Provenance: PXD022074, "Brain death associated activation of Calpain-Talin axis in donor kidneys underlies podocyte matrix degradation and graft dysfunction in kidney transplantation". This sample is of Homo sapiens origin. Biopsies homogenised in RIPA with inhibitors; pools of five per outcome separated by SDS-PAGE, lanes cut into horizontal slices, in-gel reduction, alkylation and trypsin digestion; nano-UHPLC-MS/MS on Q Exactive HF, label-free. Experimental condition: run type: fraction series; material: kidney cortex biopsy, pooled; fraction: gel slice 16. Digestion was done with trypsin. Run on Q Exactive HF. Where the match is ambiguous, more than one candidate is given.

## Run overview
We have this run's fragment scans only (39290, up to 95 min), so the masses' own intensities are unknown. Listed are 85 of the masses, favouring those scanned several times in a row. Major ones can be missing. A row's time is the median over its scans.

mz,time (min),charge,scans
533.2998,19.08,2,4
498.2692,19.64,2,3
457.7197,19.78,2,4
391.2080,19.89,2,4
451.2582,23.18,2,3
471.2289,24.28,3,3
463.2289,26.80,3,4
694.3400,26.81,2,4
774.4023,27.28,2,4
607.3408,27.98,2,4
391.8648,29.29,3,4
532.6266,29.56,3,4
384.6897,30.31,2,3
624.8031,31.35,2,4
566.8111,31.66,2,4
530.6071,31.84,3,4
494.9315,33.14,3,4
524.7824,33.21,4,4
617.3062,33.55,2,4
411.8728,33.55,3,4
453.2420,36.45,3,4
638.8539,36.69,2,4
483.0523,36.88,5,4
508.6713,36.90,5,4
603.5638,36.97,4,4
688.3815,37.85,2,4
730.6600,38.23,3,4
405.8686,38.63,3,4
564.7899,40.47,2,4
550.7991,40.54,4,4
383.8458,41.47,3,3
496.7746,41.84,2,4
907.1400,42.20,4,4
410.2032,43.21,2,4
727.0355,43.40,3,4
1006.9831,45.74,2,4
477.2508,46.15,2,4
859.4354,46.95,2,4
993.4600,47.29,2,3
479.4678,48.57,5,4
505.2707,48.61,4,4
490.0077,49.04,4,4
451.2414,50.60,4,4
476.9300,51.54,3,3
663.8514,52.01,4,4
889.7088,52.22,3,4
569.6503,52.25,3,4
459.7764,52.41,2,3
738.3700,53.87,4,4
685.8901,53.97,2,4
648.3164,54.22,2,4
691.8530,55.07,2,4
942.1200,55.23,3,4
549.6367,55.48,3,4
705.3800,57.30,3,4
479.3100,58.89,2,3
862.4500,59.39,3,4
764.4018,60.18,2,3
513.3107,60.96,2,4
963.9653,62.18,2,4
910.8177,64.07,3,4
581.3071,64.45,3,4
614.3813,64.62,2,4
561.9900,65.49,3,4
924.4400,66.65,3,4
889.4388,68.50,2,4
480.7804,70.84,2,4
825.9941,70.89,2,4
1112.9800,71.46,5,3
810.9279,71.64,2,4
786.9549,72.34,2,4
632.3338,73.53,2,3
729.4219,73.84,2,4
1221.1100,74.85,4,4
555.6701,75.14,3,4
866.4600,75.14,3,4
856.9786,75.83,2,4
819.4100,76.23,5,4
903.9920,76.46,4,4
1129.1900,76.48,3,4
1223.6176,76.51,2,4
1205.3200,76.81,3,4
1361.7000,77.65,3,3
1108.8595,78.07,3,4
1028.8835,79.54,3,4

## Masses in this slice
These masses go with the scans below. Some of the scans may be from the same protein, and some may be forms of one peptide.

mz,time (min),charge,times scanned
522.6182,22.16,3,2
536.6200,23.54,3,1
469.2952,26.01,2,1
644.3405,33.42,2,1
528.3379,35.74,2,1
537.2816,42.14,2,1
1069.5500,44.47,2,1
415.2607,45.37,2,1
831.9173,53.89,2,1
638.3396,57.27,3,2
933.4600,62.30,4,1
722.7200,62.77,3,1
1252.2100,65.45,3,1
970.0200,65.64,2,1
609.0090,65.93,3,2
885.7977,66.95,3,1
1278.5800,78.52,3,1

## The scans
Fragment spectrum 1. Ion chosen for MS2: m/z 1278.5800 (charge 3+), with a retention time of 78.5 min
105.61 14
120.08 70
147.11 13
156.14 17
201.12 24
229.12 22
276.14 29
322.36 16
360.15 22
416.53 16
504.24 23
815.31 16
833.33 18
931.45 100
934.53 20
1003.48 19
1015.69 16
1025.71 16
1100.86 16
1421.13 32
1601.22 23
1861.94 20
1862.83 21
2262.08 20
Annotated peaks: imm(F) = 120.08, y1 = 147.11, a2 = 201.12, b2 = 229.12, internal-FGA = 276.14, internal-PFD = 360.15, b5 = 504.24, y16²⁺ = 931.45, y25²⁺ = 1421.13, y16 = 1861.94
Peptide candidates:
- DLFGAEPFDPFNC[Carbamidomethyl]GAADFPPDIQSKLDEMQEGFK picked at isotope +1 | low, 50%
- DLFGAEPFDPFN[Deamidated]C[Carbamidomethyl]GAADFPPDIQSKLDEMQEGFK | very low, 10%
The extra dalton could be deamidation or an isotope peak.
From: PTB domain-containing engulfment adapter protein 1 (GULP1, Q9UBP9), if the peptide is right

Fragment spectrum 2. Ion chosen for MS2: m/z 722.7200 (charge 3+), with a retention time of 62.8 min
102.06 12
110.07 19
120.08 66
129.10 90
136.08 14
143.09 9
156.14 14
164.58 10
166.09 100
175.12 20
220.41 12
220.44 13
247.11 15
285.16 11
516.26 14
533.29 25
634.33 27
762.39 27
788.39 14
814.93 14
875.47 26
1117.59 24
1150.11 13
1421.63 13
Annotated peaks: imm(E) = 102.06, imm(F) = 120.08, y1 = 175.12, b2 = 247.11, internal-NGL = 285.16, y4-NH3 = 516.26, y4 = 533.29, y5 = 634.33, y6 = 762.39, y7 = 875.47, y9 = 1117.59
Peptide candidates:
- VM[Oxidation]ENGLLFKELLQTPNFR picked at isotope +1 | medium, 70%
- VM[Oxidation]EN[Deamidated]GLLFKELLQTPNFR | very low, 20%
The extra dalton could be deamidation or an isotope peak.
From: Glycerol-3-phosphate dehydrogenase 1-like protein (GPD1L, Q8N335)

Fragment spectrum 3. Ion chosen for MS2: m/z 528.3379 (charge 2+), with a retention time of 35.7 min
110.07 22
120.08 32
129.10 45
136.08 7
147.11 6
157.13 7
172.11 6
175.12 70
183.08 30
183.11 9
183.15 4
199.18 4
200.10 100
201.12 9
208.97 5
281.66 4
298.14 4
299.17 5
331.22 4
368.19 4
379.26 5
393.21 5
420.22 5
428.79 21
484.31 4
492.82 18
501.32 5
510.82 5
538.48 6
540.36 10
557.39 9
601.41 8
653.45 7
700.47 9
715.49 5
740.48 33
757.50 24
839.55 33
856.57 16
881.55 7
Annotated peaks: a2 = 172.11, y1 = 175.12, b2-NH3 = 183.08, internal-SL-H2O = 183.11, b2 = 200.10, internal-SL = 201.12, b3 = 299.17, y2 = 331.22, b4-H2O = 368.19, y6²⁺ = 379.26, y7²⁺ = 428.79, y8-NH3²⁺ = 484.31, y8²⁺ = 492.82, y4-NH3 = 540.36, y4 = 557.39, y5-NH3 = 653.45, y6-NH3 = 740.48, y6 = 757.50, y7-NH3 = 839.55, y7 = 856.57, b8 = 881.55
Peptide candidates:
- AQVSLLIRR | high, 99%
From: Prohibitin-2 (PHB2, Q99623)

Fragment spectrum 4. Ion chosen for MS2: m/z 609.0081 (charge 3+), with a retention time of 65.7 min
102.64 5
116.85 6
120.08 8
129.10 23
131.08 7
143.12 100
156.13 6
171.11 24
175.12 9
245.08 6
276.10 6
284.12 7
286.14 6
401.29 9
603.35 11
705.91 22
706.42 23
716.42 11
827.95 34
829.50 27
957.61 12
Annotated peaks: a2 = 143.12, b2 = 171.11, y1 = 175.12, internal-DE = 245.08, internal-EGP = 284.12, b3 = 286.14, y3 = 401.29, y5 = 603.35, y13²⁺ = 705.91, y6 = 716.42, y15²⁺ = 827.95, y7 = 829.50, y8 = 957.61
Peptide candidates:
- GIDEGPEGLKLISDIIR | high, 99%
From: Glycerol-3-phosphate dehydrogenase 1-like protein (GPD1L, Q8N335)

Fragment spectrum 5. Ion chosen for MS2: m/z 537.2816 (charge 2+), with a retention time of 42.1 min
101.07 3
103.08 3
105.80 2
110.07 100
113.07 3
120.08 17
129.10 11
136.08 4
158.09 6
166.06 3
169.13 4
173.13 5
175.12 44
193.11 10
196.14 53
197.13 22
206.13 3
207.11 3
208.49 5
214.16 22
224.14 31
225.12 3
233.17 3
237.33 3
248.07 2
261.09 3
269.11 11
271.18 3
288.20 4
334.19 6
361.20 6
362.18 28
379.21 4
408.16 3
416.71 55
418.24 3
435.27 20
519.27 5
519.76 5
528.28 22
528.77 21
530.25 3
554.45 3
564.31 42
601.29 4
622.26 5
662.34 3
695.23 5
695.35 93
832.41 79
Annotated peaks: a1 = 101.07, imm(H) = 110.07, imm(F) = 120.08, y1-NH3 = 158.09, y1 = 175.12, a2 = 214.16, b2-H2O = 224.14, b2-NH3 = 225.12, internal-ME = 261.09, internal-HM = 269.11, y2-NH3 = 271.18, y2 = 288.20, b3-H2O = 361.20, b3-NH3 = 362.18, b3 = 379.21, internal-MEF = 408.16, y6²⁺ = 416.71, y3-NH3 = 418.24, y3 = 435.27, precursor-H2O²⁺ = 528.28, precursor-NH3²⁺ = 528.77, y4 = 564.31, b5-NH3 = 622.26, y5 = 695.35, y6 = 832.41
Peptide candidates:
- QLHMEFLR | high, 99%
From: S-methylmethionine--homocysteine S-methyltransferase BHMT2 (BHMT2, Q9H2M3)

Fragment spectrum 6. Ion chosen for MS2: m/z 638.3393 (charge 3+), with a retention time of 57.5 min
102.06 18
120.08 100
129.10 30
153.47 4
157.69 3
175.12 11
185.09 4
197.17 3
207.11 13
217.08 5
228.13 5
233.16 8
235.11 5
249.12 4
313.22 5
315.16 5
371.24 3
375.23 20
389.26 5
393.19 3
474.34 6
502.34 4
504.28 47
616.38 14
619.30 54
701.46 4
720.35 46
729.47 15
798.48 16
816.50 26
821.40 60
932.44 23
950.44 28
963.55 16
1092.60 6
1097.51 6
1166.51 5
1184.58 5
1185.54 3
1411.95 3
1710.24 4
Annotated peaks: imm(E) = 102.06, imm(F) = 120.08, y1 = 175.12, internal-SF-CO = 207.11, internal-TD = 217.08, internal-IGG = 228.13, internal-SF = 235.11, b3-H2O = 371.24, y3 = 375.23, b3 = 389.26, a4 = 474.34, b4 = 502.34, y4 = 504.28, b6 = 616.38, y5 = 619.30, a7 = 701.46, y6 = 720.35, b7 = 729.47, b8-H2O = 798.48, b8 = 816.50, y7 = 821.40, y8-H2O = 932.44, y8 = 950.44, b9 = 963.55, b10 = 1092.60, y9 = 1097.51
Peptide candidates:
- KLFIGGLSFETTDESLR | high, 99%
From: Heterogeneous nuclear ribonucleoprotein A1 (HNRNPA1, P09651) (or a close relative)

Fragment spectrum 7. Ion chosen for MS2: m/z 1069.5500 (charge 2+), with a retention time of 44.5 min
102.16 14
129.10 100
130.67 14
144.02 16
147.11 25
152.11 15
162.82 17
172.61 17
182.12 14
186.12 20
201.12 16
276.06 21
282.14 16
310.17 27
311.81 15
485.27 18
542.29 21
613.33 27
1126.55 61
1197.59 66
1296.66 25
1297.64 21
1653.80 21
Annotated peaks: y1-H2O = 129.10, y1 = 147.11, internal-GK = 186.12, a2 = 201.12, b3-H2O = 282.14, y2 = 310.17, b5 = 485.27, b6 = 542.29, y10 = 1126.55, y11 = 1197.59, y12 = 1296.66
Peptide candidates:
- EVAGKGDALVAGGIC[Carbamidomethyl]QTSIYK picked at isotope +1 | fairly high, 90%
From: S-methylmethionine--homocysteine S-methyltransferase BHMT2 (BHMT2, Q9H2M3)

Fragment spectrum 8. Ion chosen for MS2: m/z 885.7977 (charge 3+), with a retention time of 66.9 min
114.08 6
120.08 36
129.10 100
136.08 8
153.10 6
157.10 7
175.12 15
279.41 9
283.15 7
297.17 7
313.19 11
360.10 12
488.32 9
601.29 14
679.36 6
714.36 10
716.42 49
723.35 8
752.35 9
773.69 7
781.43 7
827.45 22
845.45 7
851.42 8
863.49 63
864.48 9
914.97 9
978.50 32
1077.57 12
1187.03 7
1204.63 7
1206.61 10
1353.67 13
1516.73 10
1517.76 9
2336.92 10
Annotated peaks: imm(F) = 120.08, imm(Y) = 136.08, y1 = 175.12, internal-PSK = 313.19, internal-DED = 360.10, y4 = 488.32, b5 = 601.29, b6 = 714.36, y6 = 716.42, b7 = 827.45, y7 = 863.49, y15²⁺ = 914.97, y8 = 978.50, y9 = 1077.57, y10 = 1206.61, y11 = 1353.67, y12 = 1516.73
Peptide candidates:
- LKDEDLLPSKYFEVDFPMIVTR | high, 98%
From: Leucine carboxyl methyltransferase 1 (LCMT1, Q9UIC8)

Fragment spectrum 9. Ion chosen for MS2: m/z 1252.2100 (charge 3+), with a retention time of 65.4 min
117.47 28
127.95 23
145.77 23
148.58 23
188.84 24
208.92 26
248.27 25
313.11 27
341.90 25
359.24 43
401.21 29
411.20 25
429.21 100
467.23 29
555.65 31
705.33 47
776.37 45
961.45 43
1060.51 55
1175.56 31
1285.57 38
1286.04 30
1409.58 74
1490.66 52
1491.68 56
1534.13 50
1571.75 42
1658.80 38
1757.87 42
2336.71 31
Annotated peaks: b4-NH3 = 313.11, y3 = 359.24, a5 = 401.21, b5-H2O = 411.20, b5 = 429.21, y6 = 705.33, y7 = 776.37, y9 = 961.45, y10 = 1060.51, y11 = 1175.56, y25²⁺ = 1409.58, y13 = 1490.66, y13 M+1 = 1491.68
Peptide candidates:
- AGSNVMQTFTFSASEDN[Deamidated]MESKWEDVNAAAC[Carbamidomethyl]DLAR picked at isotope +1 | medium, 70%
- AGSNVMQTFTFSASEDNMESKWEDVNAAAC[Carbamidomethyl]DLAR picked at isotope +2 | very low, 15%
The extra dalton could be deamidation or an isotope peak.
From: S-methylmethionine--homocysteine S-methyltransferase BHMT2 (BHMT2, Q9H2M3)

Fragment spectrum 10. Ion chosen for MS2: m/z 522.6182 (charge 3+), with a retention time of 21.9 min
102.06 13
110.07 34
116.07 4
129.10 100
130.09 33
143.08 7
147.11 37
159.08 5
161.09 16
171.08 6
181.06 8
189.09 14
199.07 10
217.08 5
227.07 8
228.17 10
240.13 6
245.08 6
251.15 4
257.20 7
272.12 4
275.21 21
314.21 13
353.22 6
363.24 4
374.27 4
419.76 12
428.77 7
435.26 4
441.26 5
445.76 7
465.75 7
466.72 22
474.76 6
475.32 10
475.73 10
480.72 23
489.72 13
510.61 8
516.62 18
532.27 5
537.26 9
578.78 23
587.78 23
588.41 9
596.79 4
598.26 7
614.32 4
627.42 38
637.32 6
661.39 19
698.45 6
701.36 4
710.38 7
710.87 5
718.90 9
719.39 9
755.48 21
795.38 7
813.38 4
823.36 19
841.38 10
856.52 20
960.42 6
Annotated peaks: a1 = 102.06, imm(H) = 110.07, y1-H2O = 129.10, y1-NH3 = 130.09, y1 = 147.11, a2 = 217.08, b2-H2O = 227.07, internal-VK = 228.17, b2 = 245.08, internal-HL = 251.15, y2-H2O = 257.20, y2 = 275.21, y6²⁺ = 363.24, y3 = 374.27, y12³⁺ = 441.26, y4 = 475.32, b9-H2O²⁺ = 480.72, b9²⁺ = 489.72, precursor-H2O³⁺ = 516.62, b10-H2O²⁺ = 537.26, b11-H2O²⁺ = 587.78, y5 = 588.41, b11²⁺ = 596.79, b5-H2O = 598.26, b12-H2O²⁺ = 637.32, y12²⁺ = 661.39, b13-H2O²⁺ = 701.36, b13²⁺ = 710.38, y13²⁺ = 718.90, a8 = 813.38, b8-H2O = 823.36, b8 = 841.38, b9-H2O = 960.42
Peptide candidates:
- EDSQRPGAHLTVKK | high, 99%
From: Heterogeneous nuclear ribonucleoprotein A1 (HNRNPA1, P09651) (or a close relative)

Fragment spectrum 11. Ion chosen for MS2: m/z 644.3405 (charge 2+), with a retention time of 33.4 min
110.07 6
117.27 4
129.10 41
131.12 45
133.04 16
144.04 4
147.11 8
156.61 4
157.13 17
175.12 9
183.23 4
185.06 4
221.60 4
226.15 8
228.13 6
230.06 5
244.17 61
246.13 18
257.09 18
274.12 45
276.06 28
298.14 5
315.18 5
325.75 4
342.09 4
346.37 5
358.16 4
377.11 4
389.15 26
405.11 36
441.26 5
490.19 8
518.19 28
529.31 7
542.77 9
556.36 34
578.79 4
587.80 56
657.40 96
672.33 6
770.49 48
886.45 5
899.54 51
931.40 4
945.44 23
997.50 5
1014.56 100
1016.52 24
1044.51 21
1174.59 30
Annotated peaks: y1-H2O = 129.10, imm(C(cam)) = 133.04, y1 = 147.11, y2-H2O = 226.15, y2 = 244.17, a2 = 246.13, b2 = 274.12, internal-C[Carbamidomethyl]D = 276.06, internal-TGR = 315.18, b3 = 389.15, internal-C[Carbamidomethyl]DE = 405.11, y8-H2O²⁺ = 441.26, a4 = 490.19, b4 = 518.19, y5 = 556.36, y10-H2O²⁺ = 578.79, y10²⁺ = 587.80, y6 = 657.40, y7 = 770.49, y8 = 899.54, b8 = 945.44, y9 = 1014.56, a9 = 1016.52, b9 = 1044.51, y10 = 1174.59
Peptide candidates:
- IC[Carbamidomethyl]DEITGRVPK | high, 99%
From: Glycerol-3-phosphate dehydrogenase 1-like protein (GPD1L, Q8N335)

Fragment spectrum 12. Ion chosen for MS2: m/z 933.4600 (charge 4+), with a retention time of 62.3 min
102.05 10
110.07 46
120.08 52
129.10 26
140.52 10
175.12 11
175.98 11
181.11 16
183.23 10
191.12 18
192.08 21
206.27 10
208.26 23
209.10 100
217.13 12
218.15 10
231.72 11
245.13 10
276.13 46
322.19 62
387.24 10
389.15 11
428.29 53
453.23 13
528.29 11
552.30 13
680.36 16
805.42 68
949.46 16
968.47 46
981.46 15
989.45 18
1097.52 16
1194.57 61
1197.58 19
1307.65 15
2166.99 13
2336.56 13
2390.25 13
Annotated peaks: imm(E) = 102.05, imm(H) = 110.07, imm(F) = 120.08, y1 = 175.12, a2 = 181.11, b2 = 209.10, internal-LM-CO = 217.13, internal-LM = 245.13, b3 = 322.19, b4 = 453.23, b5 = 552.30, b6 = 680.36, y7 = 805.42, y8 = 968.47, y9 = 1097.52, y10 = 1194.57, y21-H2O²⁺ = 1197.58, y11 = 1307.65
Peptide candidates:
- AHLMVQP[Oxidation]LGFHAPDC[Carbamidomethyl]GKEGFVDLPEYPFGLESR picked at isotope +1 | low, 40%
- AHLMVQPLGFHAP[Oxidation]DC[Carbamidomethyl]GKEGFVDLPEYPFGLESR picked at isotope +1 | low, 40%
- AHLMVQPLGFH[Oxidation]APDC[Carbamidomethyl]GKEGFVDLPEYPFGLESR picked at isotope +1 | very low, 10%
Too few site-determining ions to place the modification firmly.
From: S-methylmethionine--homocysteine S-methyltransferase BHMT2 (BHMT2, Q9H2M3)

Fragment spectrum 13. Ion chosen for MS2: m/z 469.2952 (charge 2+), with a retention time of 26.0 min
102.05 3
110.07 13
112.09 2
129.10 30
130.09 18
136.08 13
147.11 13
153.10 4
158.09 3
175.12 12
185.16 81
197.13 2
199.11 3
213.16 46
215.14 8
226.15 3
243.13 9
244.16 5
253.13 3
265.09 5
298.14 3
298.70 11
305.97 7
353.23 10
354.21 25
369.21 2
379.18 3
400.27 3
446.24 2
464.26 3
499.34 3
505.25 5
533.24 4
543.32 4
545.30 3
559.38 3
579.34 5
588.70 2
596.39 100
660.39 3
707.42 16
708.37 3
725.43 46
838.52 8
Annotated peaks: imm(E) = 102.05, imm(R-NH3) = 112.09, y1-H2O = 129.10, y1-NH3 = 130.09, y1 = 147.11, a2 = 185.16, internal-PV = 197.13, b2 = 213.16, internal-LE-CO = 215.14, y2-H2O = 226.15, internal-LE = 243.13, y2 = 244.16, y5²⁺ = 298.70, internal-PVR = 353.23, y6-H2O²⁺ = 354.21, y3 = 400.27, y4 = 499.34, y5 = 596.39, y6-H2O = 707.42, y6 = 725.43, y7 = 838.52
Peptide candidates:
- VLEPVRPK | high, 99%
From: 2-aminoethanethiol dioxygenase (ADO, Q96SZ5)

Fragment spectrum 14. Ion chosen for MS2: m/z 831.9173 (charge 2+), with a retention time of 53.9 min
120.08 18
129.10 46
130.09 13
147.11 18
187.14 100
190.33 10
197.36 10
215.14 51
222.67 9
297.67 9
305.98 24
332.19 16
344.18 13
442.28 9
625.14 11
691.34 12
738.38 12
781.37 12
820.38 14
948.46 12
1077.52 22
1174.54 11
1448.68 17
Annotated peaks: y1-H2O = 129.10, y1-NH3 = 130.09, y1 = 147.11, a2 = 187.14, b2 = 215.14, y3 = 332.19, b3 = 344.18, y6 = 691.34, y7 = 820.38, y9 = 1077.52, y12 = 1448.68
Peptide candidates:
- TIEELEKEMLN[Deamidated]GQK | fairly high, 95%
From: Glycerol-3-phosphate dehydrogenase 1-like protein (GPD1L, Q8N335)

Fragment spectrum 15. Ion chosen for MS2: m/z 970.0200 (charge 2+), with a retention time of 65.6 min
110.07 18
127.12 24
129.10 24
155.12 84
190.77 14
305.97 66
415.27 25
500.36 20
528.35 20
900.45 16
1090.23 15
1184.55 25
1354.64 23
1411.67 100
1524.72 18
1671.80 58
Annotated peaks: a1 = 127.12, b1 = 155.12, b3 = 415.27, a4 = 500.36, b4 = 528.35, y10 = 1184.55, y12 = 1354.64, y13 = 1411.67, y15 = 1671.80
Peptide candidates:
- [Delta:H(2)C(2)]-KLFIGGLSFETTDESLR | very low, 35%
From: Heterogeneous nuclear ribonucleoprotein A1 (HNRNPA1, P09651) (or a close relative), if the peptide is right

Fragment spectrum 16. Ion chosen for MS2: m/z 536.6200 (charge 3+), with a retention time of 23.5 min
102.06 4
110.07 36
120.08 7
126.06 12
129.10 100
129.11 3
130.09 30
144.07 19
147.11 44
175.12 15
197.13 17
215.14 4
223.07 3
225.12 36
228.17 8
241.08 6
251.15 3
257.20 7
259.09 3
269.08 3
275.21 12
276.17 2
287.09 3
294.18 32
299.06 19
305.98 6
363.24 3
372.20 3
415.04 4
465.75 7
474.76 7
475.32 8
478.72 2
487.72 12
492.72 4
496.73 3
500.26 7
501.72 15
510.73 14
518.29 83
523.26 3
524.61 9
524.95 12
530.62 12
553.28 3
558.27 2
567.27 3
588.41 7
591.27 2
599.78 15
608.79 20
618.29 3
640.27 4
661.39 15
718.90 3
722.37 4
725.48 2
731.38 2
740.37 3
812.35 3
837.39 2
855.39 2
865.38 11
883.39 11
Compared with scan 10, this peptide measures about 42.01 Da heavier. Recurring here: that scan's y1, y2, y4, y5, y6²⁺, y12²⁺ and y13²⁺. Shifted by that mass, divided by the ion's charge: scan 10's b2 to 287.09, b8 to 883.39, b9²⁺ to 510.73, b13²⁺ to 731.38.
Annotated peaks: imm(E) = 102.06, imm(H) = 110.07, y1-H2O = 129.10, imm(R) = 129.11, y1-NH3 = 130.09, a1 = 144.07, y1 = 147.11, y2-H2O = 257.20, a2 = 259.09, b2-H2O = 269.08, y2 = 275.21, b2 = 287.09, y6²⁺ = 363.24, y4 = 475.32, b9-H2O²⁺ = 501.72, b9²⁺ = 510.73, precursor-H2O³⁺ = 530.62, b10-H2O²⁺ = 558.27, b10²⁺ = 567.27, y5 = 588.41, b11-H2O²⁺ = 608.79, b5-H2O = 640.27, y12²⁺ = 661.39, y13²⁺ = 718.90, b13-H2O²⁺ = 722.37, b13²⁺ = 731.38, b7 = 812.35, a8 = 855.39, b8-H2O = 865.38, b8 = 883.39
Peptide candidates:
- [Acetyl]-EDSQRPGAHLTVKK | medium, 80%
From: Heterogeneous nuclear ribonucleoprotein A1 (HNRNPA1, P09651) (or a close relative), if the peptide is right

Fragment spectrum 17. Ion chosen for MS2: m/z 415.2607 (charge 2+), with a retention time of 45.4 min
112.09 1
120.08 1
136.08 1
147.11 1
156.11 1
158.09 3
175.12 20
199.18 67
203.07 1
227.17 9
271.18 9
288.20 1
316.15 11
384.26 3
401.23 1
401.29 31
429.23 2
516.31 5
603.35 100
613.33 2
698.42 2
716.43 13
Compared with scan 4, this peptide measures about 995.50 Da lighter. Recurring here: scan 4's y1, y3, y5 and y6.
Annotated peaks: imm(R-NH3) = 112.09, y1-NH3 = 158.09, y1 = 175.12, a2 = 199.18, internal-SD = 203.07, b2 = 227.17, y2-NH3 = 271.18, y2 = 288.20, internal-ISD = 316.15, y3-NH3 = 384.26, y3 = 401.29, b4 = 429.23, y4 = 516.31, y5 = 603.35, y6-H2O = 698.42, y6 = 716.43
Peptide candidates:
- LISDIIR | high, 99%
From: Glycerol-3-phosphate dehydrogenase 1-like protein (GPD1L, Q8N335) (or a close relative)

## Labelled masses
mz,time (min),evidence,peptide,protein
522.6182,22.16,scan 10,EDSQRPGAHLTVKK,HNRNPA1 (or a close relative)
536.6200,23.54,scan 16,[Acetyl]-EDSQRPGAHLTVKK (uncertain),"HNRNPA1 (or a close relative), if the peptide is right"
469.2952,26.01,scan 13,VLEPVRPK,ADO
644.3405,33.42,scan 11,IC[Carbamidomethyl]DEITGRVPK,GPD1L
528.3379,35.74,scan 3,AQVSLLIRR,PHB2
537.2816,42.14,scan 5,QLHMEFLR,BHMT2
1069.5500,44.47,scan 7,EVAGKGDALVAGGIC[Carbamidomethyl]QTSIYK picked at isotope +1,BHMT2
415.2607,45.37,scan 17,LISDIIR,GPD1L (or a close relative)
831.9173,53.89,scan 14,TIEELEKEMLN[Deamidated]GQK,GPD1L
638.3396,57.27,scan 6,KLFIGGLSFETTDESLR,HNRNPA1 (or a close relative)
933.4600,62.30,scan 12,AHLMVQP[Oxidation]LGFHAPDC[Carbamidomethyl]GKEGFVDLPEYPFGLESR picked at isotope +1 (site uncertain),BHMT2
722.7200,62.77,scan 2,VM[Oxidation]ENGLLFKELLQTPNFR picked at isotope +1 (uncertain),GPD1L
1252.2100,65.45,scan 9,AGSNVMQTFTFSASEDN[Deamidated]MESKWEDVNAAAC[Carbamidomethyl]DLAR picked at isotope +1 (uncertain),BHMT2
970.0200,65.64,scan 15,[Delta:H(2)C(2)]-KLFIGGLSFETTDESLR (only a guess),"HNRNPA1 (or a close relative), if the peptide is right"
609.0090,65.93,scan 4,GIDEGPEGLKLISDIIR,GPD1L
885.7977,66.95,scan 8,LKDEDLLPSKYFEVDFPMIVTR,LCMT1
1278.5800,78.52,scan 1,DLFGAEPFDPFNC[Carbamidomethyl]GAADFPPDIQSKLDEMQEGFK picked at isotope +1 (uncertain),"GULP1, if the peptide is right"

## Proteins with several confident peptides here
- Scans 2, 4, 11, 14 and 17: 5 peptides of Glycerol-3-phosphate dehydrogenase 1-like protein (GPD1L, Q8N335). These scans cover residues 103-113, 123-139, 172-189 and 285-298 of its 351 residues. 1 of the peptides could also come from a close relative.
- Scans 5, 7, 9 and 12: 4 peptides of S-methylmethionine--homocysteine S-methyltransferase BHMT2 (BHMT2, Q9H2M3). These scans cover residues 58-120 and 233-265 of its 363 residues.
- Scans 6 and 10: 2 peptides of Heterogeneous nuclear ribonucleoprotein A1 (HNRNPA1, P09651). These scans cover residues 15-31 and 93-106 of its 372 residues. Each could also come from a close relative. Scans 15 and 16 may belong here too.